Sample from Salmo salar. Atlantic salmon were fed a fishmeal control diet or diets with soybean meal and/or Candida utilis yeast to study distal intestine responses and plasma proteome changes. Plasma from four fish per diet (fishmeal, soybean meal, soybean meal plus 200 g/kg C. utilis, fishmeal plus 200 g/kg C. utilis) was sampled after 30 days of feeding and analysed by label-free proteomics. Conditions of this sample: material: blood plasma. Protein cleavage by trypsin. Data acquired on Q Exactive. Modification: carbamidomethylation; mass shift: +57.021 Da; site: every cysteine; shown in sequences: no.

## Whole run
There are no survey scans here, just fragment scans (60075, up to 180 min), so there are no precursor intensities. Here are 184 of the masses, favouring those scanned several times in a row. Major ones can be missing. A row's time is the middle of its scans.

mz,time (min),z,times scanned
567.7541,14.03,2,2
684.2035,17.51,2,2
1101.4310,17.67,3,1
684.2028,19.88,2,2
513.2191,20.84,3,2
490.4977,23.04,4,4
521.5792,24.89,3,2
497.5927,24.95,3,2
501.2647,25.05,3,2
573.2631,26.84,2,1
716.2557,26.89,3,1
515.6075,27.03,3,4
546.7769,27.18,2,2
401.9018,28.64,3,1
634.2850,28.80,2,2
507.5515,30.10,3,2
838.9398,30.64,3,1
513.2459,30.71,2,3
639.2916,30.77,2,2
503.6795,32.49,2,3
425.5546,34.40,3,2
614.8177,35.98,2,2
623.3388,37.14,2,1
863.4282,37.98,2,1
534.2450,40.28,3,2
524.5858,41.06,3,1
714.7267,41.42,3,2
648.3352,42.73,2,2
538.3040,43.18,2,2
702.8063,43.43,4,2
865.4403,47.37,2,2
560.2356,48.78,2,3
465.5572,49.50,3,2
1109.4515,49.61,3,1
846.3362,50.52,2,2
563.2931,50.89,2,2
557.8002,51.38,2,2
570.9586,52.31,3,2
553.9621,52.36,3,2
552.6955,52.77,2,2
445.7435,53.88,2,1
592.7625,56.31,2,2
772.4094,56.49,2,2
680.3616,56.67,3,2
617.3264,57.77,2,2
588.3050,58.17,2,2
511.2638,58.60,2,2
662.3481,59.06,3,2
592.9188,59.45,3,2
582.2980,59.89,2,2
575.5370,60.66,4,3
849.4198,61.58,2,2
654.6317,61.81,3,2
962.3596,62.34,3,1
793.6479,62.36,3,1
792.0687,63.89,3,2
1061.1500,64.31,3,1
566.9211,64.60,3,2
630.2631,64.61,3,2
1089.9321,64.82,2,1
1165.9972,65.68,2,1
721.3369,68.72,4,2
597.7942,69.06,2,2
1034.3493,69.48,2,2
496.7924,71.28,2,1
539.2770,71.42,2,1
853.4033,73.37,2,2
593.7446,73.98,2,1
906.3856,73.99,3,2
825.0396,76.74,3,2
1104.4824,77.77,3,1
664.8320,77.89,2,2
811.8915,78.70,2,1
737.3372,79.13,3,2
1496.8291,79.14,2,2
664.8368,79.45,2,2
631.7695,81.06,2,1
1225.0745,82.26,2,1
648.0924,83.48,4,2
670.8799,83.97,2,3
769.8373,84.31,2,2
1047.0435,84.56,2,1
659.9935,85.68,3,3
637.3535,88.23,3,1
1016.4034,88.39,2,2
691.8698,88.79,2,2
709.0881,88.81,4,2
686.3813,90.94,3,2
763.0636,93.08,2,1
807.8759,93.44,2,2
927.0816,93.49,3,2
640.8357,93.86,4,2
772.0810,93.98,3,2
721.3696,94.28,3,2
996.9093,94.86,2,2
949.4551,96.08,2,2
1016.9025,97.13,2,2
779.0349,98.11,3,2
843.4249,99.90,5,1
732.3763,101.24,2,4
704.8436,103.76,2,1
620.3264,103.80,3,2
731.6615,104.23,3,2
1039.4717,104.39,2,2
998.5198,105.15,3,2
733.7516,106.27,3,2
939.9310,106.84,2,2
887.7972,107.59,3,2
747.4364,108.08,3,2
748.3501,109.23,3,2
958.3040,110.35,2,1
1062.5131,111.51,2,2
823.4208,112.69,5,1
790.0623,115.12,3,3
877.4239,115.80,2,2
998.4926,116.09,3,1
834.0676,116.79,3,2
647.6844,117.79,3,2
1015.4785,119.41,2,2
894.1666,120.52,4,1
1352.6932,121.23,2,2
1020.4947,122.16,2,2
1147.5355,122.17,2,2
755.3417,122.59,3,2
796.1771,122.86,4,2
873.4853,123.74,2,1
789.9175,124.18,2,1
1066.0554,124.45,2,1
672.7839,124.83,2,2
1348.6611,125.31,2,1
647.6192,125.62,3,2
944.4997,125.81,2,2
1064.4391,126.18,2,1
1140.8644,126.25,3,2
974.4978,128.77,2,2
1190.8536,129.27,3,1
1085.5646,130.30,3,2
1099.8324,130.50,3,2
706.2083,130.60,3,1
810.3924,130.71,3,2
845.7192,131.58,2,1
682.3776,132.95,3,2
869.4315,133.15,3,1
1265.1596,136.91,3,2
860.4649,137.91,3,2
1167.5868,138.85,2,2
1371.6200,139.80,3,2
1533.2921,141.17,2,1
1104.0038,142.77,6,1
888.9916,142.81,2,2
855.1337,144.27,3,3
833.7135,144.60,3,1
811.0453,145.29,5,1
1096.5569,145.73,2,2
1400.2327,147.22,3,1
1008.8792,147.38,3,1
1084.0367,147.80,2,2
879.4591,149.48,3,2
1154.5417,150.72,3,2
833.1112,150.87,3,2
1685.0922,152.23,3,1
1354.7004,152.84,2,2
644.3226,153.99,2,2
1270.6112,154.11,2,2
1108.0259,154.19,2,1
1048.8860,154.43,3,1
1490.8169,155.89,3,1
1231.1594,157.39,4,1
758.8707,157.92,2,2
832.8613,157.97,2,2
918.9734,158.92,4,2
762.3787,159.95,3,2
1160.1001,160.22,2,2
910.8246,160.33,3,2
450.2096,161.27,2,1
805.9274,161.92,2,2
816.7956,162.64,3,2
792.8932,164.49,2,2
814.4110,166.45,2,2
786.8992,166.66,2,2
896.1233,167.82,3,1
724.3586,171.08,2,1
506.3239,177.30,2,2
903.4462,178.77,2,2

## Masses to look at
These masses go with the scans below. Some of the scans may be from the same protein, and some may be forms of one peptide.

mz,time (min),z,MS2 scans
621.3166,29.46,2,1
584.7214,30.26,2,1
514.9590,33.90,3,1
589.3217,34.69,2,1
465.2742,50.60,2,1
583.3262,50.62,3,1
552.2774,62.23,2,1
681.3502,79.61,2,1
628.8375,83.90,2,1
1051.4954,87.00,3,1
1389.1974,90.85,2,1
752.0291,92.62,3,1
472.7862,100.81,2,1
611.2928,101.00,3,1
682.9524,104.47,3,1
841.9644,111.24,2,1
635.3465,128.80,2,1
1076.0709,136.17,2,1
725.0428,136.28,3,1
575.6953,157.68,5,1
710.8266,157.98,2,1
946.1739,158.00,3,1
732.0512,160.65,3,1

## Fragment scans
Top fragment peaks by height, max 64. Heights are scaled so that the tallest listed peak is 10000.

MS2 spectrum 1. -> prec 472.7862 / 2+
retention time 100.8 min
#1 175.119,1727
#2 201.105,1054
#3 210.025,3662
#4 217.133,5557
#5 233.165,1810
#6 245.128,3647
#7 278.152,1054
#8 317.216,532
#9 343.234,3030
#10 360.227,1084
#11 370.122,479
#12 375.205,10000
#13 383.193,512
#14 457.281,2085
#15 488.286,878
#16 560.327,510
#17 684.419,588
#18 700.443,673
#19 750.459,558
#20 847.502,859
Peptide matches:
* PFVIIPMK: 99%
Peaks accounted for:
#1 175.119,1727 ?
#2 201.105,1054 ?
#3 210.025,3662 ?
#4 217.133,5557 a2+
#5 233.165,1810 ?
#6 245.128,3647 b2+
#7 278.152,1054 y2+
#8 317.216,532 ?
#9 343.234,3030 ?
#10 360.227,1084 int(FVI)
#11 370.122,479 ?
#12 375.205,10000 y3+
#13 383.193,512 ?
#14 457.281,2085 b4+
#15 488.286,878 y4+
#16 560.327,510 ?
#17 684.419,588 ?
#18 700.443,673 y6+
#19 750.459,558 ?
#20 847.502,859 y7+

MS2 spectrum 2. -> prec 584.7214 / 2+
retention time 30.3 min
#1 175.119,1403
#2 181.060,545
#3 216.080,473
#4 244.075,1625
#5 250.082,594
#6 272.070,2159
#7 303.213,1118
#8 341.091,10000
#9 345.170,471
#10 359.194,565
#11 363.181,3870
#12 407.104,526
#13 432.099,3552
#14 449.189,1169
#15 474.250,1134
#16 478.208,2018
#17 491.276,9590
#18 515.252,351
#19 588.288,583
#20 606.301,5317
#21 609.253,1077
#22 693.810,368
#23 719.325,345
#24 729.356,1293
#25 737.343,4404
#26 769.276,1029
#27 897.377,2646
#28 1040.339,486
Peptide matches:
* [Gln->pyro-Glu]-QCCMDGMRK: 99%
Peaks accounted for:
#1 175.119,1403 ?
#2 181.060,545 ?
#3 216.080,473 ?
#4 244.075,1625 a2+
#5 250.082,594 ?
#6 272.070,2159 b2+
#7 303.213,1118 y2+
#8 341.091,10000 ?
#9 345.170,471 int(GMR)
#10 359.194,565 ?
#11 363.181,3870 ?
#12 407.104,526 int(CMD)
#13 432.099,3552 b3+
#14 449.189,1169 y7++
#15 474.250,1134 y4-NH3+
#16 478.208,2018 ?
#17 491.276,9590 y4+
#18 515.252,351 ?
#19 588.288,583 y5-H2O+
#20 606.301,5317 y5+
#21 609.253,1077 ?
#22 693.810,368 ?
#23 719.325,345 y6-H2O+
#24 729.356,1293 ?
#25 737.343,4404 y6+
#26 769.276,1029 ?
#27 897.377,2646 y7+
#28 1040.339,486 ?

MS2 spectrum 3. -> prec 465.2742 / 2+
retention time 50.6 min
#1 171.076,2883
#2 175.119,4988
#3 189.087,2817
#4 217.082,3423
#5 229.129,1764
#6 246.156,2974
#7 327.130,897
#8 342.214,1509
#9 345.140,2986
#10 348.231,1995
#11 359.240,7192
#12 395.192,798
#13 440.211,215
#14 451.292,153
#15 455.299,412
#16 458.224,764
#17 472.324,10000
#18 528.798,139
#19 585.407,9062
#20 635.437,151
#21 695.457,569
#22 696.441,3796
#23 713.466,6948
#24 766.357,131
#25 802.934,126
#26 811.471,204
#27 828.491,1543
Peptide matches:
* TDQLILAR: 99%
Peaks accounted for:
#1 171.076,2883 ?
#2 175.119,4988 y1+
#3 189.087,2817 a2+
#4 217.082,3423 b2+
#5 229.129,1764 y2-NH3+
#6 246.156,2974 y2+
#7 327.130,897 b3-H2O+
#8 342.214,1509 y3-NH3+
#9 345.140,2986 b3+
#10 348.231,1995 ?
#11 359.240,7192 y3+
#12 395.192,798 ?
#13 440.211,215 b4-H2O+
#14 451.292,153 ?
#15 455.299,412 y4-NH3+
#16 458.224,764 b4+
#17 472.324,10000 y4+
#18 528.798,139 ?
#19 585.407,9062 y5+
#20 635.437,151 ?
#21 695.457,569 ?
#22 696.441,3796 y6-NH3+
#23 713.466,6948 y6+
#24 766.357,131 ?
#25 802.934,126 ?
#26 811.471,204 y7-NH3+
#27 828.491,1543 y7+

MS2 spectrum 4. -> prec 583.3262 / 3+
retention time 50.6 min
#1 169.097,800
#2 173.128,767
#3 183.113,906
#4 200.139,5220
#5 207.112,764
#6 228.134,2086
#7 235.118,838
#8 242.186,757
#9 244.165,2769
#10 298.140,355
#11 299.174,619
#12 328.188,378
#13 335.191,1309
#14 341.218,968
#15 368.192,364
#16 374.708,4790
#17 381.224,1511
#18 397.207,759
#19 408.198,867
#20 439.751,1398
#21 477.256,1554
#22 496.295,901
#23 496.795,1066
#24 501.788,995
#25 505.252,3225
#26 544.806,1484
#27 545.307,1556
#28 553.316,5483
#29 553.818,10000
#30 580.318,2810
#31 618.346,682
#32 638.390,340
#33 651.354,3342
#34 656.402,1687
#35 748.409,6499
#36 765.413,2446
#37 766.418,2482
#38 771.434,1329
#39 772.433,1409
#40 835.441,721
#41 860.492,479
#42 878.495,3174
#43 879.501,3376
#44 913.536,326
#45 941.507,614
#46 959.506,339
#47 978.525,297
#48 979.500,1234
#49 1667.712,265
Peptide matches:
* LKVDLSLGSSPAAQHPK: 99%
Peaks accounted for:
#1 169.097,800 ?
#2 173.128,767 ?
#3 183.113,906 ?
#4 200.139,5220 ?
#5 207.112,764 ?
#6 228.134,2086 ?
#7 235.118,838 ?
#8 242.186,757 b2+
#9 244.165,2769 y2+
#10 298.140,355 ?
#11 299.174,619 ?
#12 328.188,378 int(VDL)
#13 335.191,1309 ?
#14 341.218,968 ?
#15 368.192,364 int(PAAQ)
#16 374.708,4790 y7++
#17 381.224,1511 y3+
#18 397.207,759 ?
#19 408.198,867 int(AAQH)
#20 439.751,1398 ?
#21 477.256,1554 ?
#22 496.295,901 ?
#23 496.795,1066 ?
#24 501.788,995 ?
#25 505.252,3225 int(PAAQH)
#26 544.806,1484 ?
#27 545.307,1556 ?
#28 553.316,5483 ?
#29 553.818,10000 ?
#30 580.318,2810 y5+
#31 618.346,682 ?
#32 638.390,340 b6-H2O+
#33 651.354,3342 y6+
#34 656.402,1687 b6+
#35 748.409,6499 y7+
#36 765.413,2446 ?
#37 766.418,2482 ?
#38 771.434,1329 ?
#39 772.433,1409 ?
#40 835.441,721 y8+
#41 860.492,479 ?
#42 878.495,3174 ?
#43 879.501,3376 ?
#44 913.536,326 b9+
#45 941.507,614 ?
#46 959.506,339 ?
#47 978.525,297 ?
#48 979.500,1234 y10+
#49 1667.712,265 ?

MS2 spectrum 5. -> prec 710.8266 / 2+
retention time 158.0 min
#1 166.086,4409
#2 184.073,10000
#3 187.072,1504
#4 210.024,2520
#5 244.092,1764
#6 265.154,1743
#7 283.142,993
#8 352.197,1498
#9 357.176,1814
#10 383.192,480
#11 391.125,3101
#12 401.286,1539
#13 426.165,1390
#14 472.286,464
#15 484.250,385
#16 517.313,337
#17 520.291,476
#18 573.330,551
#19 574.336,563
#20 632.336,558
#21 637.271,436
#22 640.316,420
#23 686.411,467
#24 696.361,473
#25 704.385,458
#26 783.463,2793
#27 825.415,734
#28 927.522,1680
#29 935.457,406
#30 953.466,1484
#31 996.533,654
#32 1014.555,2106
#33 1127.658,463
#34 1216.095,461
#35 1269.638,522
Peptide matches:
* DSMGVFYDAGLVF: 85%
Peaks accounted for:
#1 166.086,4409 y1+
#2 184.073,10000 ?
#3 187.072,1504 ?
#4 210.024,2520 ?
#5 244.092,1764 ?
#6 265.154,1743 y2+
#7 283.142,993 ?
#8 352.197,1498 ?
#9 357.176,1814 ?
#10 383.192,480 ?
#11 391.125,3101 b4+
#12 401.286,1539 ?
#13 426.165,1390 ?
#14 472.286,464 ?
#15 484.250,385 ?
#16 517.313,337 ?
#17 520.291,476 ?
#18 573.330,551 ?
#19 574.336,563 ?
#20 632.336,558 ?
#21 637.271,436 b6+
#22 640.316,420 ?
#23 686.411,467 ?
#24 696.361,473 ?
#25 704.385,458 ?
#26 783.463,2793 ?
#27 825.415,734 ?
#28 927.522,1680 ?
#29 935.457,406 ?
#30 953.466,1484 ?
#31 996.533,654 ?
#32 1014.555,2106 ?
#33 1127.658,463 ?
#34 1216.095,461 ?
#35 1269.638,522 ?

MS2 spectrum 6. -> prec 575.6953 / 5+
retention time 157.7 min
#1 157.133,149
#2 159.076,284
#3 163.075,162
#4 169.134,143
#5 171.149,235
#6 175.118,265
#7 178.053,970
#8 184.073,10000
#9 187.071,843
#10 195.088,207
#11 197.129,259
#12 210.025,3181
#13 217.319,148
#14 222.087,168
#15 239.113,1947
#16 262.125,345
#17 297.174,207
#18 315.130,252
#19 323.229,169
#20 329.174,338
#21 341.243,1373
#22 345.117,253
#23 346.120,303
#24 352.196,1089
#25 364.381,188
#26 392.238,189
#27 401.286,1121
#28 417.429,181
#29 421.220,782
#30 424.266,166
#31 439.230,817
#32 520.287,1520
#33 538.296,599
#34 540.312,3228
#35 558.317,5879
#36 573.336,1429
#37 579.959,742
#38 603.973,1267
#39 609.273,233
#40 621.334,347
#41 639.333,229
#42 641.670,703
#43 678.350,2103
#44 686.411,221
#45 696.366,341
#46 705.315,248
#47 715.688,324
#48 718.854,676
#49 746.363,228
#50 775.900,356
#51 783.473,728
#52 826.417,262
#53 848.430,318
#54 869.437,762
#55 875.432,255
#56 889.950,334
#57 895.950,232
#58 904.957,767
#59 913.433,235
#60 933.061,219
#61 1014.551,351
Peptide matches:
* THISVTGEQLASTIEAAISGSPLGDLLR, carrying a calcium ion in place of two protons (+37.947 Da) at an undetermined site: 90%
Peaks accounted for:
#1 157.133,149 ?
#2 159.076,284 ?
#3 163.075,162 ?
#4 169.134,143 ?
#5 171.149,235 ?
#6 175.118,265 y1+
#7 178.053,970 ?
#8 184.073,10000 ?
#9 187.071,843 ?
#10 195.088,207 ?
#11 197.129,259 ?
#12 210.025,3181 ?
#13 217.319,148 ?
#14 222.087,168 ?
#15 239.113,1947 b2+
#16 262.125,345 ?
#17 297.174,207 ?
#18 315.130,252 int(GEQ)
#19 323.229,169 ?
#20 329.174,338 ?
#21 341.243,1373 ?
#22 345.117,253 ?
#23 346.120,303 ?
#24 352.196,1089 b3+
#25 364.381,188 ?
#26 392.238,189 y7++
#27 401.286,1121 y3+
#28 417.429,181 ?
#29 421.220,782 b4-H2O+
#30 424.266,166 ?
#31 439.230,817 b4+
#32 520.287,1520 b5-H2O+
#33 538.296,599 b5+
#34 540.312,3228 ?
#35 558.317,5879 ?
#36 573.336,1429 y5+
#37 579.959,742 ?
#38 603.973,1267 ?
#39 609.273,233 ?
#40 621.334,347 b6-H2O+
#41 639.333,229 ?
#42 641.670,703 ?
#43 678.350,2103 b7-H2O+
#44 686.411,221 y6+
#45 696.366,341 b7+
#46 705.315,248 ?
#47 715.688,324 ?
#48 718.854,676 y14++
#49 746.363,228 ?
#50 775.900,356 ?
#51 783.473,728 y7+
#52 826.417,262 ?
#53 848.430,318 ?
#54 869.437,762 y17++
#55 875.432,255 ?
#56 889.950,334 ?
#57 895.950,232 y18-H2O++
#58 904.957,767 y18++
#59 913.433,235 ?
#60 933.061,219 ?
#61 1014.551,351 y10+

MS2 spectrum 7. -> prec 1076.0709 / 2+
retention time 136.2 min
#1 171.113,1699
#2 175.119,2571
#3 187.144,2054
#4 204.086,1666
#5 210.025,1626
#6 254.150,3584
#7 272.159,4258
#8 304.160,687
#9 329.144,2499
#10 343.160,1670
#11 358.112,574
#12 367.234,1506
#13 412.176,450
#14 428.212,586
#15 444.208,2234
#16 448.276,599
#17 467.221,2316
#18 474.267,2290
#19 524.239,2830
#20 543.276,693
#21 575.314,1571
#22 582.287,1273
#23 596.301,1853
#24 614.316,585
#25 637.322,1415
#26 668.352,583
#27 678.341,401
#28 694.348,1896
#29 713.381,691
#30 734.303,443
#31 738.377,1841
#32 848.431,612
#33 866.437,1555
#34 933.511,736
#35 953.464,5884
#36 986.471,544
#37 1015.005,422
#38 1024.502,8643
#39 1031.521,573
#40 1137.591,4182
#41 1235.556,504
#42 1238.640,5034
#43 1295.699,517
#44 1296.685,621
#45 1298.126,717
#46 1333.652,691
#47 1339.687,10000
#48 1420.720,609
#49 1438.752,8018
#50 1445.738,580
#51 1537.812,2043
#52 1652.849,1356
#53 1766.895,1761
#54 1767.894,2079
Peptide matches:
* AVTINDVVTTLASQYTGLER: 99%
Peaks accounted for:
#1 171.113,1699 b2+
#2 175.119,2571 y1+
#3 187.144,2054 ?
#4 204.086,1666 ?
#5 210.025,1626 ?
#6 254.150,3584 b3-H2O+
#7 272.159,4258 b3+
#8 304.160,687 y2+
#9 329.144,2499 int(NDV)
#10 343.160,1670 int(IND)
#11 358.112,574 ?
#12 367.234,1506 b4-H2O+
#13 412.176,450 ?
#14 428.212,586 int(NDVV)
#15 444.208,2234 int(TIND)
#16 448.276,599 ?
#17 467.221,2316 ?
#18 474.267,2290 y4+
#19 524.239,2830 ?
#20 543.276,693 ?
#21 575.314,1571 y5+
#22 582.287,1273 ?
#23 596.301,1853 b6-H2O+
#24 614.316,585 b6+
#25 637.322,1415 ?
#26 668.352,583 ?
#27 678.341,401 ?
#28 694.348,1896 ?
#29 713.381,691 b7+
#30 734.303,443 ?
#31 738.377,1841 y6+
#32 848.431,612 y7-H2O+
#33 866.437,1555 y7+
#34 933.511,736 ?
#35 953.464,5884 y8+
#36 986.471,544 ?
#37 1015.005,422 ?
#38 1024.502,8643 y9+
#39 1031.521,573 ?
#40 1137.591,4182 y10+
#41 1235.556,504 ?
#42 1238.640,5034 y11+
#43 1295.699,517 ?
#44 1296.685,621 ?
#45 1298.126,717 ?
#46 1333.652,691 ?
#47 1339.687,10000 y12+
#48 1420.720,609 ?
#49 1438.752,8018 y13+
#50 1445.738,580 ?
#51 1537.812,2043 y14+
#52 1652.849,1356 y15+
#53 1766.895,1761 y16+
#54 1767.894,2079 y16+ iso1

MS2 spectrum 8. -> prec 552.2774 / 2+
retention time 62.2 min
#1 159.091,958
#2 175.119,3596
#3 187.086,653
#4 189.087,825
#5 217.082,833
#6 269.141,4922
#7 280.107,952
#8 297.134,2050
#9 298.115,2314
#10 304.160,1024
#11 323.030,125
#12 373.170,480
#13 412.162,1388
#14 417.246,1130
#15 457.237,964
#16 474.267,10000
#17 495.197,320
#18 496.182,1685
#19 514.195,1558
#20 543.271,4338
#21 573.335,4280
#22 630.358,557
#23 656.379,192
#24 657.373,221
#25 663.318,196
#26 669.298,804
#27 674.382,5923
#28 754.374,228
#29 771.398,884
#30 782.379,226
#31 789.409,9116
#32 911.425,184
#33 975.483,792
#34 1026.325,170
Peptide matches:
* QWDTVGLER: 99%
Peaks accounted for:
#1 159.091,958 imm. W
#2 175.119,3596 y1+
#3 187.086,653 ?
#4 189.087,825 int(DT-CO)
#5 217.082,833 int(DT)
#6 269.141,4922 ?
#7 280.107,952 ?
#8 297.134,2050 b2-H2O+
#9 298.115,2314 b2-NH3+
#10 304.160,1024 y2+
#11 323.030,125 ?
#12 373.170,480 int(DTVG)
#13 412.162,1388 b3-H2O+
#14 417.246,1130 y3+
#15 457.237,964 y4-NH3+
#16 474.267,10000 y4+
#17 495.197,320 ?
#18 496.182,1685 ?
#19 514.195,1558 b4-NH3+
#20 543.271,4338 prec-H2O++
#21 573.335,4280 y5+
#22 630.358,557 ?
#23 656.379,192 ?
#24 657.373,221 ?
#25 663.318,196 ?
#26 669.298,804 b6-H2O+
#27 674.382,5923 y6+
#28 754.374,228 ?
#29 771.398,884 y7-H2O+
#30 782.379,226 b7-H2O+
#31 789.409,9116 y7+
#32 911.425,184 b8-H2O+
#33 975.483,792 y8+
#34 1026.325,170 ?

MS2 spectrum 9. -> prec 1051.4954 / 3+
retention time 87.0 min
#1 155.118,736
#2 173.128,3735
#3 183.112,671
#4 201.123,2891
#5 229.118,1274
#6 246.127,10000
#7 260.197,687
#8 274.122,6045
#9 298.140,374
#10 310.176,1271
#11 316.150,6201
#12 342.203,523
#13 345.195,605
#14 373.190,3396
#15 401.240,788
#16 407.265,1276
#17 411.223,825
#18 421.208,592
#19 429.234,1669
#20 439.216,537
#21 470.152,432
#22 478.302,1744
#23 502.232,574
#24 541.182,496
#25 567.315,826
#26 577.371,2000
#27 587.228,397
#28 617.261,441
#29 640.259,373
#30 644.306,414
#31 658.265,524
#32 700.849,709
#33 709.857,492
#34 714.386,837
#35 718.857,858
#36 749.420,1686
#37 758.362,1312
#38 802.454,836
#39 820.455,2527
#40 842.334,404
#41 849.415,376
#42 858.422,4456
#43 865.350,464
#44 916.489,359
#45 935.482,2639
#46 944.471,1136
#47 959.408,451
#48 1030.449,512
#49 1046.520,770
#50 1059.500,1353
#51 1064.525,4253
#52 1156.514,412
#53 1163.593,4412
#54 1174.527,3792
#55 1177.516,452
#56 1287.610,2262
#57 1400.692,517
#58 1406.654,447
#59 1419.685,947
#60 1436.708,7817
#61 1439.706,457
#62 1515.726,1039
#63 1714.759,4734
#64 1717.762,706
Peptide matches:
* N[Deamidated]ILDYTCERRAQYISDGTECVEAFLK: 45%
Peaks accounted for:
#1 155.118,736 ?
#2 173.128,3735 ?
#3 183.112,671 ?
#4 201.123,2891 a2+
#5 229.118,1274 b2+
#6 246.127,10000 ?
#7 260.197,687 y2+
#8 274.122,6045 ?
#9 298.140,374 ?
#10 310.176,1271 ?
#11 316.150,6201 ?
#12 342.203,523 b3+
#13 345.195,605 y6-NH3++
#14 373.190,3396 ?
#15 401.240,788 ?
#16 407.265,1276 y3+
#17 411.223,825 ?
#18 421.208,592 ?
#19 429.234,1669 ?
#20 439.216,537 b4-H2O+
#21 470.152,432 ?
#22 478.302,1744 y4+
#23 502.232,574 ?
#24 541.182,496 ?
#25 567.315,826 ?
#26 577.371,2000 ?
#27 587.228,397 ?
#28 617.261,441 ?
#29 640.259,373 ?
#30 644.306,414 ?
#31 658.265,524 ?
#32 700.849,709 ?
#33 709.857,492 ?
#34 714.386,837 ?
#35 718.857,858 ?
#36 749.420,1686 ?
#37 758.362,1312 ?
#38 802.454,836 ?
#39 820.455,2527 ?
#40 842.334,404 ?
#41 849.415,376 y7-NH3+
#42 858.422,4456 ?
#43 865.350,464 ?
#44 916.489,359 ?
#45 935.482,2639 ?
#46 944.471,1136 ?
#47 959.408,451 ?
#48 1030.449,512 ?
#49 1046.520,770 ?
#50 1059.500,1353 ?
#51 1064.525,4253 ?
#52 1156.514,412 ?
#53 1163.593,4412 ?
#54 1174.527,3792 ?
#55 1177.516,452 ?
#56 1287.610,2262 ?
#57 1400.692,517 ?
#58 1406.654,447 ?
#59 1419.685,947 ?
#60 1436.708,7817 ?
#61 1439.706,457 ?
#62 1515.726,1039 ?
#63 1714.759,4734 ?
#64 1717.762,706 ?

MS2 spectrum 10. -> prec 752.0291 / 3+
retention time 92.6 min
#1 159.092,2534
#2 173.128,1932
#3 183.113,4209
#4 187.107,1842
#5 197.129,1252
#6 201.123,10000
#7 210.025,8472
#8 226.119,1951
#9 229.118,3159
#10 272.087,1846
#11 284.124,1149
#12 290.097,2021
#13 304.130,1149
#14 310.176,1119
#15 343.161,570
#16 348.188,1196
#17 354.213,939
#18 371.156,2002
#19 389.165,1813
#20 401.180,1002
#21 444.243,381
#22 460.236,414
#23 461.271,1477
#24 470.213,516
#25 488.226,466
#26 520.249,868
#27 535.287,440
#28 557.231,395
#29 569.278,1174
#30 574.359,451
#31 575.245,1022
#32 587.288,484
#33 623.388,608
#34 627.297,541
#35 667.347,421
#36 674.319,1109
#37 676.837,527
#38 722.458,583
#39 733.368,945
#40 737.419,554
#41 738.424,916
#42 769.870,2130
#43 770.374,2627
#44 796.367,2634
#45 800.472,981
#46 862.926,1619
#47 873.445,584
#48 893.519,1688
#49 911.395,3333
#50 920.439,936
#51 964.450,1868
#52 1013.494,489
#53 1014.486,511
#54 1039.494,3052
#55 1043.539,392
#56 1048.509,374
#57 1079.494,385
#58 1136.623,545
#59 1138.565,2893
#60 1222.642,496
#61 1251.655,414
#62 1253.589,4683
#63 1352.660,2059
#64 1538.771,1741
Peptide matches:
* EVVSDSVWVDVKDTCMGSLK: 99%
Peaks accounted for:
#1 159.092,2534 imm. W
#2 173.128,1932 ?
#3 183.113,4209 ?
#4 187.107,1842 int(VS)
#5 197.129,1252 ?
#6 201.123,10000 a2+
#7 210.025,8472 ?
#8 226.119,1951 ?
#9 229.118,3159 b2+
#10 272.087,1846 int(SDS-H2O)
#11 284.124,1149 ?
#12 290.097,2021 int(SDS)
#13 304.130,1149 ?
#14 310.176,1119 b3-H2O+
#15 343.161,570 ?
#16 348.188,1196 ?
#17 354.213,939 ?
#18 371.156,2002 ?
#19 389.165,1813 int(VSDS)
#20 401.180,1002 int(WVD)
#21 444.243,381 int(VKDT)
#22 460.236,414 ?
#23 461.271,1477 ?
#24 470.213,516 ?
#25 488.226,466 ?
#26 520.249,868 y9++
#27 535.287,440 y5+
#28 557.231,395 ?
#29 569.278,1174 ?
#30 574.359,451 ?
#31 575.245,1022 ?
#32 587.288,484 ?
#33 623.388,608 ?
#34 627.297,541 y11++
#35 667.347,421 ?
#36 674.319,1109 ?
#37 676.837,527 y12++
#38 722.458,583 ?
#39 733.368,945 ?
#40 737.419,554 ?
#41 738.424,916 ?
#42 769.870,2130 y13++
#43 770.374,2627 y13++ iso1
#44 796.367,2634 y7+
#45 800.472,981 ?
#46 862.926,1619 y15++
#47 873.445,584 ?
#48 893.519,1688 ?
#49 911.395,3333 y8+
#50 920.439,936 y16++
#51 964.450,1868 ?
#52 1013.494,489 y18++
#53 1014.486,511 ?
#54 1039.494,3052 y9+
#55 1043.539,392 ?
#56 1048.509,374 ?
#57 1079.494,385 ?
#58 1136.623,545 ?
#59 1138.565,2893 y10+
#60 1222.642,496 ?
#61 1251.655,414 ?
#62 1253.589,4683 y11+
#63 1352.660,2059 y12+
#64 1538.771,1741 ?

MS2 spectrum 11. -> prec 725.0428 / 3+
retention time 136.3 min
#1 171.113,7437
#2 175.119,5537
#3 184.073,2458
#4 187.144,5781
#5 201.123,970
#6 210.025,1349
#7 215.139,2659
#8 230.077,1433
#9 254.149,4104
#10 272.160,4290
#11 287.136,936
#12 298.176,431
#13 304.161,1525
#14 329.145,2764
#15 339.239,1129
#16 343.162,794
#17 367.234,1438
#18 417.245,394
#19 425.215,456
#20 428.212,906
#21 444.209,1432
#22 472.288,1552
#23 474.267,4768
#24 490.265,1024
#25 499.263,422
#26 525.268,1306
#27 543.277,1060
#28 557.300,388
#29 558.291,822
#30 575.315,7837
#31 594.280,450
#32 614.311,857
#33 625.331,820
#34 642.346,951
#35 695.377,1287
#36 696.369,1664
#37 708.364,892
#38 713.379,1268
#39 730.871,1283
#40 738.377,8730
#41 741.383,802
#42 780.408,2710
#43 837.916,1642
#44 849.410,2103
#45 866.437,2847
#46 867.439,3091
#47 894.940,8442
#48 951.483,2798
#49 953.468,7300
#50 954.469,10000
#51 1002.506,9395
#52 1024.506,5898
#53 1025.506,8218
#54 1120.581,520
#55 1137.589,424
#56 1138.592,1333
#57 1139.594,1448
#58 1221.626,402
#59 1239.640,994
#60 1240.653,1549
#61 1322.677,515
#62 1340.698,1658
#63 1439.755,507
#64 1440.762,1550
Peptide matches: not identified

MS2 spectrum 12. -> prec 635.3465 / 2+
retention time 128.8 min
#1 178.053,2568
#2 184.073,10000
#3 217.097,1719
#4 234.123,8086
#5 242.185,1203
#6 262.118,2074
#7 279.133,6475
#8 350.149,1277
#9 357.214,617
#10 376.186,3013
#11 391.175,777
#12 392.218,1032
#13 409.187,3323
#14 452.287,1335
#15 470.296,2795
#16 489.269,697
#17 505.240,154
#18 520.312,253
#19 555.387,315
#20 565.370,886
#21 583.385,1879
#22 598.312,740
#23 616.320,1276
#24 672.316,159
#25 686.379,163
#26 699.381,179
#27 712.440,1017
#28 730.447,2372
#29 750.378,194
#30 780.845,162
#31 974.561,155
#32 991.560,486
Peptide matches:
* NFFLDLKLPY: 99%
Peaks accounted for:
#1 178.053,2568 ?
#2 184.073,10000 ?
#3 217.097,1719 ?
#4 234.123,8086 a2+
#5 242.185,1203 ?
#6 262.118,2074 b2+
#7 279.133,6475 y2+
#8 350.149,1277 ?
#9 357.214,617 int(DLK)
#10 376.186,3013 int(FLD)
#11 391.175,777 b3-H2O+
#12 392.218,1032 y3+
#13 409.187,3323 b3+
#14 452.287,1335 ?
#15 470.296,2795 int(LDLK)
#16 489.269,697 int(FLDL)
#17 505.240,154 b4-NH3+
#18 520.312,253 y4+
#19 555.387,315 ?
#20 565.370,886 ?
#21 583.385,1879 ?
#22 598.312,740 ?
#23 616.320,1276 ?
#24 672.316,159 ?
#25 686.379,163 ?
#26 699.381,179 ?
#27 712.440,1017 ?
#28 730.447,2372 ?
#29 750.378,194 b6+
#30 780.845,162 ?
#31 974.561,155 ?
#32 991.560,486 b8+

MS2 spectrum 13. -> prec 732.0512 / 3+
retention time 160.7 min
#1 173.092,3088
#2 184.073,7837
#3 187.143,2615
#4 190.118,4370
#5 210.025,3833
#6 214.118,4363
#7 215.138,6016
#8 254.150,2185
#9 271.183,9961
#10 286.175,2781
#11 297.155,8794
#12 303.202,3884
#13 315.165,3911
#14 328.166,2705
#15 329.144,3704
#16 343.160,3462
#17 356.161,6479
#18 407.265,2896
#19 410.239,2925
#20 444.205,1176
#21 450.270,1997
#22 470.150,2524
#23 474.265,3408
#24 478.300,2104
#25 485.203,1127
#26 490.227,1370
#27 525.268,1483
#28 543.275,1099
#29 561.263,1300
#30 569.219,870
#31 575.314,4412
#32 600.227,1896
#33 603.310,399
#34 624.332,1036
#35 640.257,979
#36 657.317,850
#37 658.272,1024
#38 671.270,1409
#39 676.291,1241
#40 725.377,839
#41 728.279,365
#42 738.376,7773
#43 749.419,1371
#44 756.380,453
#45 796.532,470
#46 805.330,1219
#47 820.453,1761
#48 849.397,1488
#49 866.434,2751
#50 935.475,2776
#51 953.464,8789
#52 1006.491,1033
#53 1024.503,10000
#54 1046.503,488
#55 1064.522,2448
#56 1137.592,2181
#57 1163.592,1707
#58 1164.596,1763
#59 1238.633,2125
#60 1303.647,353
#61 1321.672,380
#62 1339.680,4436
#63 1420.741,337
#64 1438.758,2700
Relative to scan 7, the neutral mass is about 43.00 Da heavier. The peaks in common include scan 7's y6+, y7+, y8+, y9+, y10+, y11+, y12+ and y13+. Shifted by that mass: scan 7's b2+ to 214.118, b3+ to 315.165, b6+ to 657.317, b7+ to 756.380.
Peptide matches:
* [Carbamyl]-AVTINDVVTTLASQYTGLER: 85%
Peaks accounted for:
#1 173.092,3088 ?
#2 184.073,7837 ?
#3 187.143,2615 int(TI-CO)
#4 190.118,4370 ?
#5 210.025,3833 ?
#6 214.118,4363 b2+
#7 215.138,6016 int(TI)
#8 254.150,2185 ?
#9 271.183,9961 ?
#10 286.175,2781 int(TLA)
#11 297.155,8794 b3-H2O+
#12 303.202,3884 ?
#13 315.165,3911 b3+
#14 328.166,2705 ?
#15 329.144,3704 int(NDV)
#16 343.160,3462 int(IND)
#17 356.161,6479 ?
#18 407.265,2896 ?
#19 410.239,2925 b4-H2O+
#20 444.205,1176 int(TIND)
#21 450.270,1997 ?
#22 470.150,2524 ?
#23 474.265,3408 y4+
#24 478.300,2104 ?
#25 485.203,1127 ?
#26 490.227,1370 ?
#27 525.268,1483 b5-NH3+
#28 543.275,1099 ?
#29 561.263,1300 ?
#30 569.219,870 ?
#31 575.314,4412 y5+
#32 600.227,1896 ?
#33 603.310,399 ?
#34 624.332,1036 ?
#35 640.257,979 ?
#36 657.317,850 b6+
#37 658.272,1024 ?
#38 671.270,1409 ?
#39 676.291,1241 ?
#40 725.377,839 ?
#41 728.279,365 ?
#42 738.376,7773 y6+
#43 749.419,1371 ?
#44 756.380,453 b7+
#45 796.532,470 ?
#46 805.330,1219 ?
#47 820.453,1761 ?
#48 849.397,1488 ?
#49 866.434,2751 y7+
#50 935.475,2776 ?
#51 953.464,8789 y8+
#52 1006.491,1033 y9-H2O+
#53 1024.503,10000 y9+
#54 1046.503,488 ?
#55 1064.522,2448 ?
#56 1137.592,2181 y10+
#57 1163.592,1707 ?
#58 1164.596,1763 ?
#59 1238.633,2125 y11+
#60 1303.647,353 ?
#61 1321.672,380 y12-H2O+
#62 1339.680,4436 y12+
#63 1420.741,337 y13-H2O+
#64 1438.758,2700 y13+

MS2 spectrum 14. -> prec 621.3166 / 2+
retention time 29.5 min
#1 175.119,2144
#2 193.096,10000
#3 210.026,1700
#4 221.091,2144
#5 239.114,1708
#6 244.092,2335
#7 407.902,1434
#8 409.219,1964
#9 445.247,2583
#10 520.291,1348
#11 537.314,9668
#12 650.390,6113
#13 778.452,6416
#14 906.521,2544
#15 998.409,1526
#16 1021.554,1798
Peptide matches:
* GYDQQLAYRK: 99%
Peaks accounted for:
#1 175.119,2144 ?
#2 193.096,10000 a2+
#3 210.026,1700 ?
#4 221.091,2144 b2+
#5 239.114,1708 ?
#6 244.092,2335 int(DQ)
#7 407.902,1434 ?
#8 409.219,1964 ?
#9 445.247,2583 y7-NH3++
#10 520.291,1348 y4-NH3+
#11 537.314,9668 y4+
#12 650.390,6113 y5+
#13 778.452,6416 y6+
#14 906.521,2544 y7+
#15 998.409,1526 ?
#16 1021.554,1798 y8+

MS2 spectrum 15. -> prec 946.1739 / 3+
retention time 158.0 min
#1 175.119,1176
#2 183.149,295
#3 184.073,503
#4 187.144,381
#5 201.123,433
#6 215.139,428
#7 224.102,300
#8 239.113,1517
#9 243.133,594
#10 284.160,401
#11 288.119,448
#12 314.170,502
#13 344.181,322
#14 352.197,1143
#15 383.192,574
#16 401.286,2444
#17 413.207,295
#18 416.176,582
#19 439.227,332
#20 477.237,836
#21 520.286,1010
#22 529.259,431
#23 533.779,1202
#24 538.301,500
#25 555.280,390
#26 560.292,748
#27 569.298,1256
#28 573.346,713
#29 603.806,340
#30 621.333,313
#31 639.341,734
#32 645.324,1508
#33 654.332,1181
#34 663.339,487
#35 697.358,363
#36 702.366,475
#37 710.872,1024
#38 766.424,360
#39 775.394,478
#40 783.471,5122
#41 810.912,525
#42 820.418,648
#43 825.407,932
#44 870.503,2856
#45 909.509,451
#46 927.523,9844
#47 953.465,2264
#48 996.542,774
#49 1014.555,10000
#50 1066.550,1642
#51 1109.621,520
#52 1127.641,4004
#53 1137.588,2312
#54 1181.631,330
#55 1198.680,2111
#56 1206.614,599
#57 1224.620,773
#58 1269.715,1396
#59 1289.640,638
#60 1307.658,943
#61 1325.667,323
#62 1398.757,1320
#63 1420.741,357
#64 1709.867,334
Against scan 6, this peptide measures about 37.94 Da lighter. The peaks in common include scan 6's b2+, b3+, b4+, b5+, y1+, y3+, y7+ and y10+.
Peptide matches:
* THISVTGEQLASTIEAAISGSPLGDLLR: 99%
Peaks accounted for:
#1 175.119,1176 y1+
#2 183.149,295 ?
#3 184.073,503 ?
#4 187.144,381 int(TI-CO)
#5 201.123,433 int(IS)
#6 215.139,428 int(TI)
#7 224.102,300 ?
#8 239.113,1517 b2+
#9 243.133,594 int(IE)
#10 284.160,401 ?
#11 288.119,448 int(TGE)
#12 314.170,502 int(IEA)
#13 344.181,322 int(TIE)
#14 352.197,1143 b3+
#15 383.192,574 int(PLGD)
#16 401.286,2444 y3+
#17 413.207,295 b8++
#18 416.176,582 int(TGEQ)
#19 439.227,332 b4+
#20 477.237,836 b9++
#21 520.286,1010 b5-H2O+
#22 529.259,431 ?
#23 533.779,1202 b10++
#24 538.301,500 b5+
#25 555.280,390 ?
#26 560.292,748 b11-H2O++
#27 569.298,1256 b11++
#28 573.346,713 ?
#29 603.806,340 b12-H2O++
#30 621.333,313 b6-H2O+
#31 639.341,734 b6+
#32 645.324,1508 ?
#33 654.332,1181 b13-H2O++
#34 663.339,487 b13++
#35 697.358,363 ?
#36 702.366,475 ?
#37 710.872,1024 b14-H2O++
#38 766.424,360 ?
#39 775.394,478 b15-H2O++
#40 783.471,5122 y7+
#41 810.912,525 b16-H2O++
#42 820.418,648 ?
#43 825.407,932 b8+
#44 870.503,2856 y8+
#45 909.509,451 y9-H2O+
#46 927.523,9844 y9+
#47 953.465,2264 b9+
#48 996.542,774 y10-H2O+
#49 1014.555,10000 y10+
#50 1066.550,1642 b10+
#51 1109.621,520 y11-H2O+
#52 1127.641,4004 y11+
#53 1137.588,2312 b11+
#54 1181.631,330 ?
#55 1198.680,2111 y12+
#56 1206.614,599 b12-H2O+
#57 1224.620,773 b12+
#58 1269.715,1396 y13+
#59 1289.640,638 ?
#60 1307.658,943 b13-H2O+
#61 1325.667,323 b13+
#62 1398.757,1320 y14+
#63 1420.741,357 b14-H2O+
#64 1709.867,334 b17+

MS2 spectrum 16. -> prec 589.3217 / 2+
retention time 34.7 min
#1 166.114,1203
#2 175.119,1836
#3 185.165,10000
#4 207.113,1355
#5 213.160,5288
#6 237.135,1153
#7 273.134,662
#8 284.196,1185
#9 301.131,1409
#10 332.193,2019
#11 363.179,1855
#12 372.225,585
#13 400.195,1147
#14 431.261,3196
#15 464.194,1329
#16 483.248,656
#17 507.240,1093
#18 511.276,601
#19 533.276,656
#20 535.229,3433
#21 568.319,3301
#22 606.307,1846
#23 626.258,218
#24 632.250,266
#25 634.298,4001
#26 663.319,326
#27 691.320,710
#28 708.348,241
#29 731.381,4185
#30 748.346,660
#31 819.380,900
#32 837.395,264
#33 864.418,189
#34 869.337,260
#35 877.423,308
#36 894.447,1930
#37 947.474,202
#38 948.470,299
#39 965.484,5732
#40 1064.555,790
Peptide matches:
* IVAYYHVGQK: 99%
Peaks accounted for:
#1 166.114,1203 ?
#2 175.119,1836 ?
#3 185.165,10000 a2+
#4 207.113,1355 ?
#5 213.160,5288 b2+
#6 237.135,1153 int(HV)
#7 273.134,662 int(YH-CO)
#8 284.196,1185 b3+
#9 301.131,1409 int(YH)
#10 332.193,2019 y3+
#11 363.179,1855 ?
#12 372.225,585 ?
#13 400.195,1147 int(YHV)
#14 431.261,3196 y4+
#15 464.194,1329 int(YYH)
#16 483.248,656 y8++
#17 507.240,1093 ?
#18 511.276,601 ?
#19 533.276,656 ?
#20 535.229,3433 int(AYYH)
#21 568.319,3301 y5+
#22 606.307,1846 ?
#23 626.258,218 ?
#24 632.250,266 ?
#25 634.298,4001 ?
#26 663.319,326 ?
#27 691.320,710 ?
#28 708.348,241 ?
#29 731.381,4185 y6+
#30 748.346,660 ?
#31 819.380,900 ?
#32 837.395,264 ?
#33 864.418,189 ?
#34 869.337,260 ?
#35 877.423,308 y7-NH3+
#36 894.447,1930 y7+
#37 947.474,202 ?
#38 948.470,299 ?
#39 965.484,5732 y8+
#40 1064.555,790 y9+

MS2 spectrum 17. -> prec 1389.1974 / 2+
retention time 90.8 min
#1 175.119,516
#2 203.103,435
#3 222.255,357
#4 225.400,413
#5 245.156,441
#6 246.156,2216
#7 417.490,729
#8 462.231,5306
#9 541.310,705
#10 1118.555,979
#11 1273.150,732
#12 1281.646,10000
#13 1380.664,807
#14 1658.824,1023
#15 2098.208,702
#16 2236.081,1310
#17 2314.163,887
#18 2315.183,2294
Peptide matches:
* VDAVRPSASYAPGEEVTLSVIGDSEAR with an M+2 precursor: 60%
Peaks accounted for:
#1 175.119,516 y1+
#2 203.103,435 ?
#3 222.255,357 ?
#4 225.400,413 ?
#5 245.156,441 ?
#6 246.156,2216 y2+
#7 417.490,729 ?
#8 462.231,5306 y4+
#9 541.310,705 b5+
#10 1118.555,979 ?
#11 1273.150,732 ?
#12 1281.646,10000 ?
#13 1380.664,807 ?
#14 1658.824,1023 y16+
#15 2098.208,702 ?
#16 2236.081,1310 ?
#17 2314.163,887 b23+
#18 2315.183,2294 b23+ iso1

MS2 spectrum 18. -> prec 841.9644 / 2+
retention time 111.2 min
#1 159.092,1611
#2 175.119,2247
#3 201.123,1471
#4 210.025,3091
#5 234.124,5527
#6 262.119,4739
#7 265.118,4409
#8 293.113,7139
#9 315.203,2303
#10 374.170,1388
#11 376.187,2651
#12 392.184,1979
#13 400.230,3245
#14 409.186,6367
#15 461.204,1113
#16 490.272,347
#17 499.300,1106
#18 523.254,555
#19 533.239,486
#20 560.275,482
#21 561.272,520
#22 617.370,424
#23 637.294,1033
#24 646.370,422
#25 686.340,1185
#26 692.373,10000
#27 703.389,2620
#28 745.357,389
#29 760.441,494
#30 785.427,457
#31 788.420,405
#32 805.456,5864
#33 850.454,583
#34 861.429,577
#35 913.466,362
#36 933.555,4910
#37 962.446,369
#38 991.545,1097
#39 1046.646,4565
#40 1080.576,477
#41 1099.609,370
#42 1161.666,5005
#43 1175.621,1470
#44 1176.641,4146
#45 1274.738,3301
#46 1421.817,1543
Relative to scan 12, this peptide measures about 413.24 Da heavier. The peaks in common include that scan's b2+ and b3+. Moved by the same mass: that scan's y2+ to 692.373 (y6+ here), y3+ to 805.456 (y7+ here), y4+ to 933.555 (y8+ here).
Peptide matches:
* NFFLDLKLPYSAVR: 99%
Peaks accounted for:
#1 159.092,1611 ?
#2 175.119,2247 y1+
#3 201.123,1471 ?
#4 210.025,3091 ?
#5 234.124,5527 a2+
#6 262.119,4739 b2+
#7 265.118,4409 ?
#8 293.113,7139 ?
#9 315.203,2303 ?
#10 374.170,1388 ?
#11 376.187,2651 int(FLD)
#12 392.184,1979 ?
#13 400.230,3245 ?
#14 409.186,6367 b3+
#15 461.204,1113 ?
#16 490.272,347 ?
#17 499.300,1106 ?
#18 523.254,555 int(FFLD)
#19 533.239,486 ?
#20 560.275,482 ?
#21 561.272,520 ?
#22 617.370,424 ?
#23 637.294,1033 b5+
#24 646.370,422 ?
#25 686.340,1185 ?
#26 692.373,10000 y6+
#27 703.389,2620 ?
#28 745.357,389 ?
#29 760.441,494 ?
#30 785.427,457 ?
#31 788.420,405 y7-NH3+
#32 805.456,5864 y7+
#33 850.454,583 ?
#34 861.429,577 ?
#35 913.466,362 ?
#36 933.555,4910 y8+
#37 962.446,369 ?
#38 991.545,1097 ?
#39 1046.646,4565 y9+
#40 1080.576,477 ?
#41 1099.609,370 ?
#42 1161.666,5005 y10+
#43 1175.621,1470 ?
#44 1176.641,4146 ?
#45 1274.738,3301 y11+
#46 1421.817,1543 y12+

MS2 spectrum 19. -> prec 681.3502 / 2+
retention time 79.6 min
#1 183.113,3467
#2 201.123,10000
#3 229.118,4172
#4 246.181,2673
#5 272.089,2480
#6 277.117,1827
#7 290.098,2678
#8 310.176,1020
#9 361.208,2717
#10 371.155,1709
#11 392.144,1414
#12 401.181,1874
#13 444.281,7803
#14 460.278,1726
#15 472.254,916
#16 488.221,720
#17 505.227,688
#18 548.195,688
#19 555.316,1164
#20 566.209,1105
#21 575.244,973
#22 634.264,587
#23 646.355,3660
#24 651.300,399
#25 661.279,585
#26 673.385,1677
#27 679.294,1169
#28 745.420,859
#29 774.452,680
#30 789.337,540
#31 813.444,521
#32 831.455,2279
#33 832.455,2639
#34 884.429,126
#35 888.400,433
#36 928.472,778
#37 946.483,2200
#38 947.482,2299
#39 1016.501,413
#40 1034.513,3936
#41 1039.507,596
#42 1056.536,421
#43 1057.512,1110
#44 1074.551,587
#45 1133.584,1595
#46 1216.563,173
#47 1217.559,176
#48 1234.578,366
Compared with scan 10, this peptide measures about 892.38 Da lighter. Shared peaks include that scan's b2+. Shifted by that mass: that scan's y10+ to 246.181 (y2+ here), y11+ to 361.208 (y3+ here), y12+ to 460.278 (y4+ here).
Peptide matches:
* EVVSDSVWVDVK: 99%
Peaks accounted for:
#1 183.113,3467 ?
#2 201.123,10000 a2+
#3 229.118,4172 b2+
#4 246.181,2673 y2+
#5 272.089,2480 int(SDS-H2O)
#6 277.117,1827 ?
#7 290.098,2678 int(SDS)
#8 310.176,1020 b3-H2O+
#9 361.208,2717 y3+
#10 371.155,1709 ?
#11 392.144,1414 ?
#12 401.181,1874 int(WVD)
#13 444.281,7803 ?
#14 460.278,1726 y4+
#15 472.254,916 int(SVWV)
#16 488.221,720 ?
#17 505.227,688 ?
#18 548.195,688 ?
#19 555.316,1164 ?
#20 566.209,1105 ?
#21 575.244,973 ?
#22 634.264,587 ?
#23 646.355,3660 y5+
#24 651.300,399 ?
#25 661.279,585 ?
#26 673.385,1677 ?
#27 679.294,1169 ?
#28 745.420,859 y6+
#29 774.452,680 ?
#30 789.337,540 ?
#31 813.444,521 ?
#32 831.455,2279 ?
#33 832.455,2639 y7+
#34 884.429,126 ?
#35 888.400,433 ?
#36 928.472,778 ?
#37 946.483,2200 ?
#38 947.482,2299 y8+
#39 1016.501,413 y9-H2O+
#40 1034.513,3936 y9+
#41 1039.507,596 ?
#42 1056.536,421 ?
#43 1057.512,1110 ?
#44 1074.551,587 ?
#45 1133.584,1595 y10+
#46 1216.563,173 ?
#47 1217.559,176 ?
#48 1234.578,366 ?

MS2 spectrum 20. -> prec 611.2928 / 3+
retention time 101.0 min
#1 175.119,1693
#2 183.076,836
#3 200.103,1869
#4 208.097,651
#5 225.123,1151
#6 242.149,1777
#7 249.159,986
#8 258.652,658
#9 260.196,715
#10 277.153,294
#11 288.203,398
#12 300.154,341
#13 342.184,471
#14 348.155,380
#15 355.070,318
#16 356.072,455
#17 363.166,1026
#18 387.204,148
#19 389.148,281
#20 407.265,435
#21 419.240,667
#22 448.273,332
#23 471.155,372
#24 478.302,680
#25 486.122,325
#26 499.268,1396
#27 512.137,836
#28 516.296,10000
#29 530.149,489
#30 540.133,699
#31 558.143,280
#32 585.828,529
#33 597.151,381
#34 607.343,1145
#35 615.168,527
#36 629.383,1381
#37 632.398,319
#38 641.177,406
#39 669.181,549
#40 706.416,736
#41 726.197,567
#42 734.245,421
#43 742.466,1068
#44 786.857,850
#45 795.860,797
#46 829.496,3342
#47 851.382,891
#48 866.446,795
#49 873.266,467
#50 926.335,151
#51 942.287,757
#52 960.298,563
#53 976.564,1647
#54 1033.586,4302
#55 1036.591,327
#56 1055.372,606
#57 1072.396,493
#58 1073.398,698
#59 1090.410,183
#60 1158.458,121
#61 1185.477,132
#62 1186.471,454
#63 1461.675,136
Peptide matches:
* AQYISDGTECVEAFLK with an M+1 precursor: 90%
Peaks accounted for:
#1 175.119,1693 ?
#2 183.076,836 b2-NH3+
#3 200.103,1869 b2+
#4 208.097,651 ?
#5 225.123,1151 ?
#6 242.149,1777 ?
#7 249.159,986 ?
#8 258.652,658 ?
#9 260.196,715 y2+
#10 277.153,294 ?
#11 288.203,398 ?
#12 300.154,341 ?
#13 342.184,471 ?
#14 348.155,380 ?
#15 355.070,318 ?
#16 356.072,455 ?
#17 363.166,1026 b3+
#18 387.204,148 ?
#19 389.148,281 ?
#20 407.265,435 y3+
#21 419.240,667 ?
#22 448.273,332 ?
#23 471.155,372 ?
#24 478.302,680 y4+
#25 486.122,325 ?
#26 499.268,1396 ?
#27 512.137,836 ?
#28 516.296,10000 ?
#29 530.149,489 ?
#30 540.133,699 ?
#31 558.143,280 ?
#32 585.828,529 ?
#33 597.151,381 ?
#34 607.343,1145 y5+
#35 615.168,527 ?
#36 629.383,1381 ?
#37 632.398,319 ?
#38 641.177,406 ?
#39 669.181,549 ?
#40 706.416,736 y6+
#41 726.197,567 ?
#42 734.245,421 ?
#43 742.466,1068 ?
#44 786.857,850 ?
#45 795.860,797 ?
#46 829.496,3342 ?
#47 851.382,891 ?
#48 866.446,795 y7+
#49 873.266,467 ?
#50 926.335,151 ?
#51 942.287,757 ?
#52 960.298,563 ?
#53 976.564,1647 ?
#54 1033.586,4302 ?
#55 1036.591,327 ?
#56 1055.372,606 ?
#57 1072.396,493 ?
#58 1073.398,698 ?
#59 1090.410,183 ?
#60 1158.458,121 ?
#61 1185.477,132 ?
#62 1186.471,454 ?
#63 1461.675,136 ?

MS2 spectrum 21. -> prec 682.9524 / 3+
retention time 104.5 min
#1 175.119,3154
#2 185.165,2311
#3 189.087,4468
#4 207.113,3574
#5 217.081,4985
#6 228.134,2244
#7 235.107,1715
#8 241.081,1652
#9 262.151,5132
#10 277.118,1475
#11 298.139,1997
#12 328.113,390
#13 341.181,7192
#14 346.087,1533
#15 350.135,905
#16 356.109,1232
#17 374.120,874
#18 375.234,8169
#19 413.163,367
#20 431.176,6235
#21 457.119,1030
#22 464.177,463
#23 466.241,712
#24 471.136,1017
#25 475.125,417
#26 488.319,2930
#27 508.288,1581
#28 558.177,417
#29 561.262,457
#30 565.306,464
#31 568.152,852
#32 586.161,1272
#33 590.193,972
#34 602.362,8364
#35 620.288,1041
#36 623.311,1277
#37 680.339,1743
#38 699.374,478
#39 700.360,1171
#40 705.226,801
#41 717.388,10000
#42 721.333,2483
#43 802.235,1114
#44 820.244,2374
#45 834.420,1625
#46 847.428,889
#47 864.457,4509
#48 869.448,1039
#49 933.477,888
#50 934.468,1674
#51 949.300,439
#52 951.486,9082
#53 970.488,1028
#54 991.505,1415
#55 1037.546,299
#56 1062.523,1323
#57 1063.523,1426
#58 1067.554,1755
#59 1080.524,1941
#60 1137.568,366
Peptide matches:
* SEEEDDDFESFDNIISR: 99%
Peaks accounted for:
#1 175.119,3154 y1+
#2 185.165,2311 ?
#3 189.087,4468 a2+
#4 207.113,3574 int(SF-CO)
#5 217.081,4985 b2+
#6 228.134,2244 int(NI)
#7 235.107,1715 int(SF)
#8 241.081,1652 ?
#9 262.151,5132 y2+
#10 277.118,1475 int(FE)
#11 298.139,1997 ?
#12 328.113,390 b3-H2O+
#13 341.181,7192 ?
#14 346.087,1533 int(DDD)
#15 350.135,905 int(SFD)
#16 356.109,1232 int(EED-H2O)
#17 374.120,874 int(EED)
#18 375.234,8169 y3+
#19 413.163,367 ?
#20 431.176,6235 ?
#21 457.119,1030 ?
#22 464.177,463 int(SFDN)
#23 466.241,712 ?
#24 471.136,1017 ?
#25 475.125,417 ?
#26 488.319,2930 y4+
#27 508.288,1581 ?
#28 558.177,417 ?
#29 561.262,457 ?
#30 565.306,464 ?
#31 568.152,852 ?
#32 586.161,1272 ?
#33 590.193,972 b5+
#34 602.362,8364 y5+
#35 620.288,1041 ?
#36 623.311,1277 ?
#37 680.339,1743 ?
#38 699.374,478 y6-H2O+
#39 700.360,1171 y6-NH3+
#40 705.226,801 b6+
#41 717.388,10000 y6+
#42 721.333,2483 ?
#43 802.235,1114 b7-H2O+
#44 820.244,2374 b7+
#45 834.420,1625 ?
#46 847.428,889 y7-NH3+
#47 864.457,4509 y7+
#48 869.448,1039 ?
#49 933.477,888 y8-H2O+
#50 934.468,1674 y8-NH3+
#51 949.300,439 b8-H2O+
#52 951.486,9082 y8+
#53 970.488,1028 ?
#54 991.505,1415 ?
#55 1037.546,299 ?
#56 1062.523,1323 y9-H2O+
#57 1063.523,1426 y9-H2O+ iso1
#58 1067.554,1755 ?
#59 1080.524,1941 y9+
#60 1137.568,366 ?

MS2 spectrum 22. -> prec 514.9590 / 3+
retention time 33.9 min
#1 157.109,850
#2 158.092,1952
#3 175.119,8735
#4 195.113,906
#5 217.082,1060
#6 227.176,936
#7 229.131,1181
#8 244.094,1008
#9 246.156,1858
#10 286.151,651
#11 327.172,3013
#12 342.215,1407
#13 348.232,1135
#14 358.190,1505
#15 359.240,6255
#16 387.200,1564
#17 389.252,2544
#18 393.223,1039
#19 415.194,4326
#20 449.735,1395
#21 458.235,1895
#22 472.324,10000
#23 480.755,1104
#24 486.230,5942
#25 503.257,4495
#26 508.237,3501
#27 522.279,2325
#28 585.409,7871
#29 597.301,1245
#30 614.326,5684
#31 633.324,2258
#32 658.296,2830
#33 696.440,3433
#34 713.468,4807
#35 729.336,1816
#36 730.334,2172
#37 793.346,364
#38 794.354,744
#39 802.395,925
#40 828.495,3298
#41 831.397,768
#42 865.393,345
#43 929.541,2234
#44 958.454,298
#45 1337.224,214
Compared with scan 3, this peptide measures about 613.32 Da heavier. Shared peaks include that scan's y1+, y2+, y3+, y4+, y5+, y6+ and y7+. Shifted by that mass: that scan's b3+ to 958.454 (b8+ here).
Peptide matches:
* REEAKTDQLILAR: 99%
Peaks accounted for:
#1 157.109,850 y1-H2O+
#2 158.092,1952 y1-NH3+
#3 175.119,8735 y1+
#4 195.113,906 ?
#5 217.082,1060 int(TD)
#6 227.176,936 int(LI)
#7 229.131,1181 y2-NH3+
#8 244.094,1008 int(DQ)
#9 246.156,1858 y2+
#10 286.151,651 b2+
#11 327.172,3013 ?
#12 342.215,1407 y3-NH3+
#13 348.232,1135 ?
#14 358.190,1505 b6++
#15 359.240,6255 y3+
#16 387.200,1564 a3+
#17 389.252,2544 ?
#18 393.223,1039 ?
#19 415.194,4326 b3+
#20 449.735,1395 ?
#21 458.235,1895 a4+
#22 472.324,10000 y4+
#23 480.755,1104 ?
#24 486.230,5942 b4+
#25 503.257,4495 ?
#26 508.237,3501 ?
#27 522.279,2325 ?
#28 585.409,7871 y5+
#29 597.301,1245 b5-NH3+
#30 614.326,5684 b5+
#31 633.324,2258 ?
#32 658.296,2830 ?
#33 696.440,3433 y6-NH3+
#34 713.468,4807 y6+
#35 729.336,1816 ?
#36 730.334,2172 ?
#37 793.346,364 ?
#38 794.354,744 ?
#39 802.395,925 ?
#40 828.495,3298 y7+
#41 831.397,768 ?
#42 865.393,345 ?
#43 929.541,2234 y8+
#44 958.454,298 b8+
#45 1337.224,214 ?

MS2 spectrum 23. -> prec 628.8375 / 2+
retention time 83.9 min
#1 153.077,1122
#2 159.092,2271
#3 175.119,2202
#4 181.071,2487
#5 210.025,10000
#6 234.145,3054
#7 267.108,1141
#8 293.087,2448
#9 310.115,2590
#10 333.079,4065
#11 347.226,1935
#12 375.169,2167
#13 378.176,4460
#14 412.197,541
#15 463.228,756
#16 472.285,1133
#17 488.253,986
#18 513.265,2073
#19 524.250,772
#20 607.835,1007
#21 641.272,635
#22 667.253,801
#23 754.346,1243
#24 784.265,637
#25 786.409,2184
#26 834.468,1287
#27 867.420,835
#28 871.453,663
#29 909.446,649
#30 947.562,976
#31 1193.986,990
Peptide matches:
* [Carbamyl]-HEITCLILSK: 85%
Peaks accounted for:
#1 153.077,1122 a1+
#2 159.092,2271 ?
#3 175.119,2202 ?
#4 181.071,2487 b1+
#5 210.025,10000 ?
#6 234.145,3054 y2+
#7 267.108,1141 ?
#8 293.087,2448 ?
#9 310.115,2590 b2+
#10 333.079,4065 ?
#11 347.226,1935 y3+
#12 375.169,2167 int(ITC)
#13 378.176,4460 ?
#14 412.197,541 ?
#15 463.228,756 ?
#16 472.285,1133 ?
#17 488.253,986 int(ITCL)
#18 513.265,2073 ?
#19 524.250,772 b4+
#20 607.835,1007 ?
#21 641.272,635 ?
#22 667.253,801 ?
#23 754.346,1243 ?
#24 784.265,637 ?
#25 786.409,2184 ?
#26 834.468,1287 y7+
#27 867.420,835 ?
#28 871.453,663 ?
#29 909.446,649 ?
#30 947.562,976 y8+
#31 1193.986,990 ?

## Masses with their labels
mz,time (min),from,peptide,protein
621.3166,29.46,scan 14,GYDQQLAYRK,Complement C3 isoform X1 (A0A1S3L7F1)
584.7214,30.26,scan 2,[Gln->pyro-Glu]-QCCMDGMRK,Complement C3 isoform X1 (A0A1S3L7F1)
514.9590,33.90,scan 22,REEAKTDQLILAR,Complement C3 isoform X1 (A0A1S3L7F1)
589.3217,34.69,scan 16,IVAYYHVGQK,Complement C3 isoform X1 (A0A1S3L7F1)
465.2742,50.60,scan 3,TDQLILAR,Complement C3 isoform X1 (A0A1S3L7F1)
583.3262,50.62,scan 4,LKVDLSLGSSPAAQHPK,Complement C3 isoform X1 (A0A1S3L7F1)
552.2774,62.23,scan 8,QWDTVGLER,Complement C3 isoform X1 (A0A1S3L7F1)
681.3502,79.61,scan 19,EVVSDSVWVDVK,Complement C3 isoform X1 (A0A1S3L7F1)
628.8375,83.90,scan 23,[Carbamyl]-HEITCLILSK,Complement C3 isoform X1 (A0A1S3L7F1)
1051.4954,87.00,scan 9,N[Deamidated]ILDYTCERRAQYISDGTECVEAFLK (only a guess),"Complement C3 isoform X1 (A0A1S3L7F1), if the peptide is right"
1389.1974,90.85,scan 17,VDAVRPSASYAPGEEVTLSVIGDSEAR with an M+2 precursor (uncertain),"Complement C3 isoform X1 (A0A1S3L7F1), if the peptide is right"
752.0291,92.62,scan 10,EVVSDSVWVDVKDTCMGSLK,Complement C3 isoform X1 (A0A1S3L7F1)
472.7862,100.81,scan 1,PFVIIPMK,Complement C3 isoform X1 (A0A1S3L7F1)
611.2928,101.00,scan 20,AQYISDGTECVEAFLK with an M+1 precursor,Complement C3 isoform X1 (A0A1S3L7F1)
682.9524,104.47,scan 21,SEEEDDDFESFDNIISR,Complement C3 isoform X1 (A0A1S3L7F1)
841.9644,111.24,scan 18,NFFLDLKLPYSAVR,Complement C3 isoform X1 (A0A1S3L7F1)
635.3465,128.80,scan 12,NFFLDLKLPY,Complement C3 isoform X1 (A0A1S3L7F1)
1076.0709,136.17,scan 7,AVTINDVVTTLASQYTGLER,Complement C3 isoform X1 (A0A1S3L7F1)
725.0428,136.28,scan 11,unlabelled,-
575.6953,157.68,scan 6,"THISVTGEQLASTIEAAISGSPLGDLLR, carrying a calcium ion in place of two protons (+37.947 Da) at an undetermined site",Complement C3 isoform X1 (A0A1S3L7F1)
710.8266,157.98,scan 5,DSMGVFYDAGLVF,Complement C3 isoform X1 (A0A1S3L7F1)
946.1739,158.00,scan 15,THISVTGEQLASTIEAAISGSPLGDLLR,Complement C3 isoform X1 (A0A1S3L7F1)
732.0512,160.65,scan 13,[Carbamyl]-AVTINDVVTTLASQYTGLER,Complement C3 isoform X1 (A0A1S3L7F1)

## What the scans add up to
- Scans 1, 2, 3, 4, 5, 6, 7, 8, 10, 12, 13, 14, 15, 16, 18, 19, 20, 21, 22 and 23: 18 peptides of Complement C3 isoform X1 (LOC106564830, A0A1S3L7F1). These scans cover residues 469-495, 529-558, 627-639, 664-692, 703-718, 727-756, 821-834, 889-896, 968-995, 1023-1031 and 1042-1051 of its 1652 residues. Scans 9 and 17 may belong here too.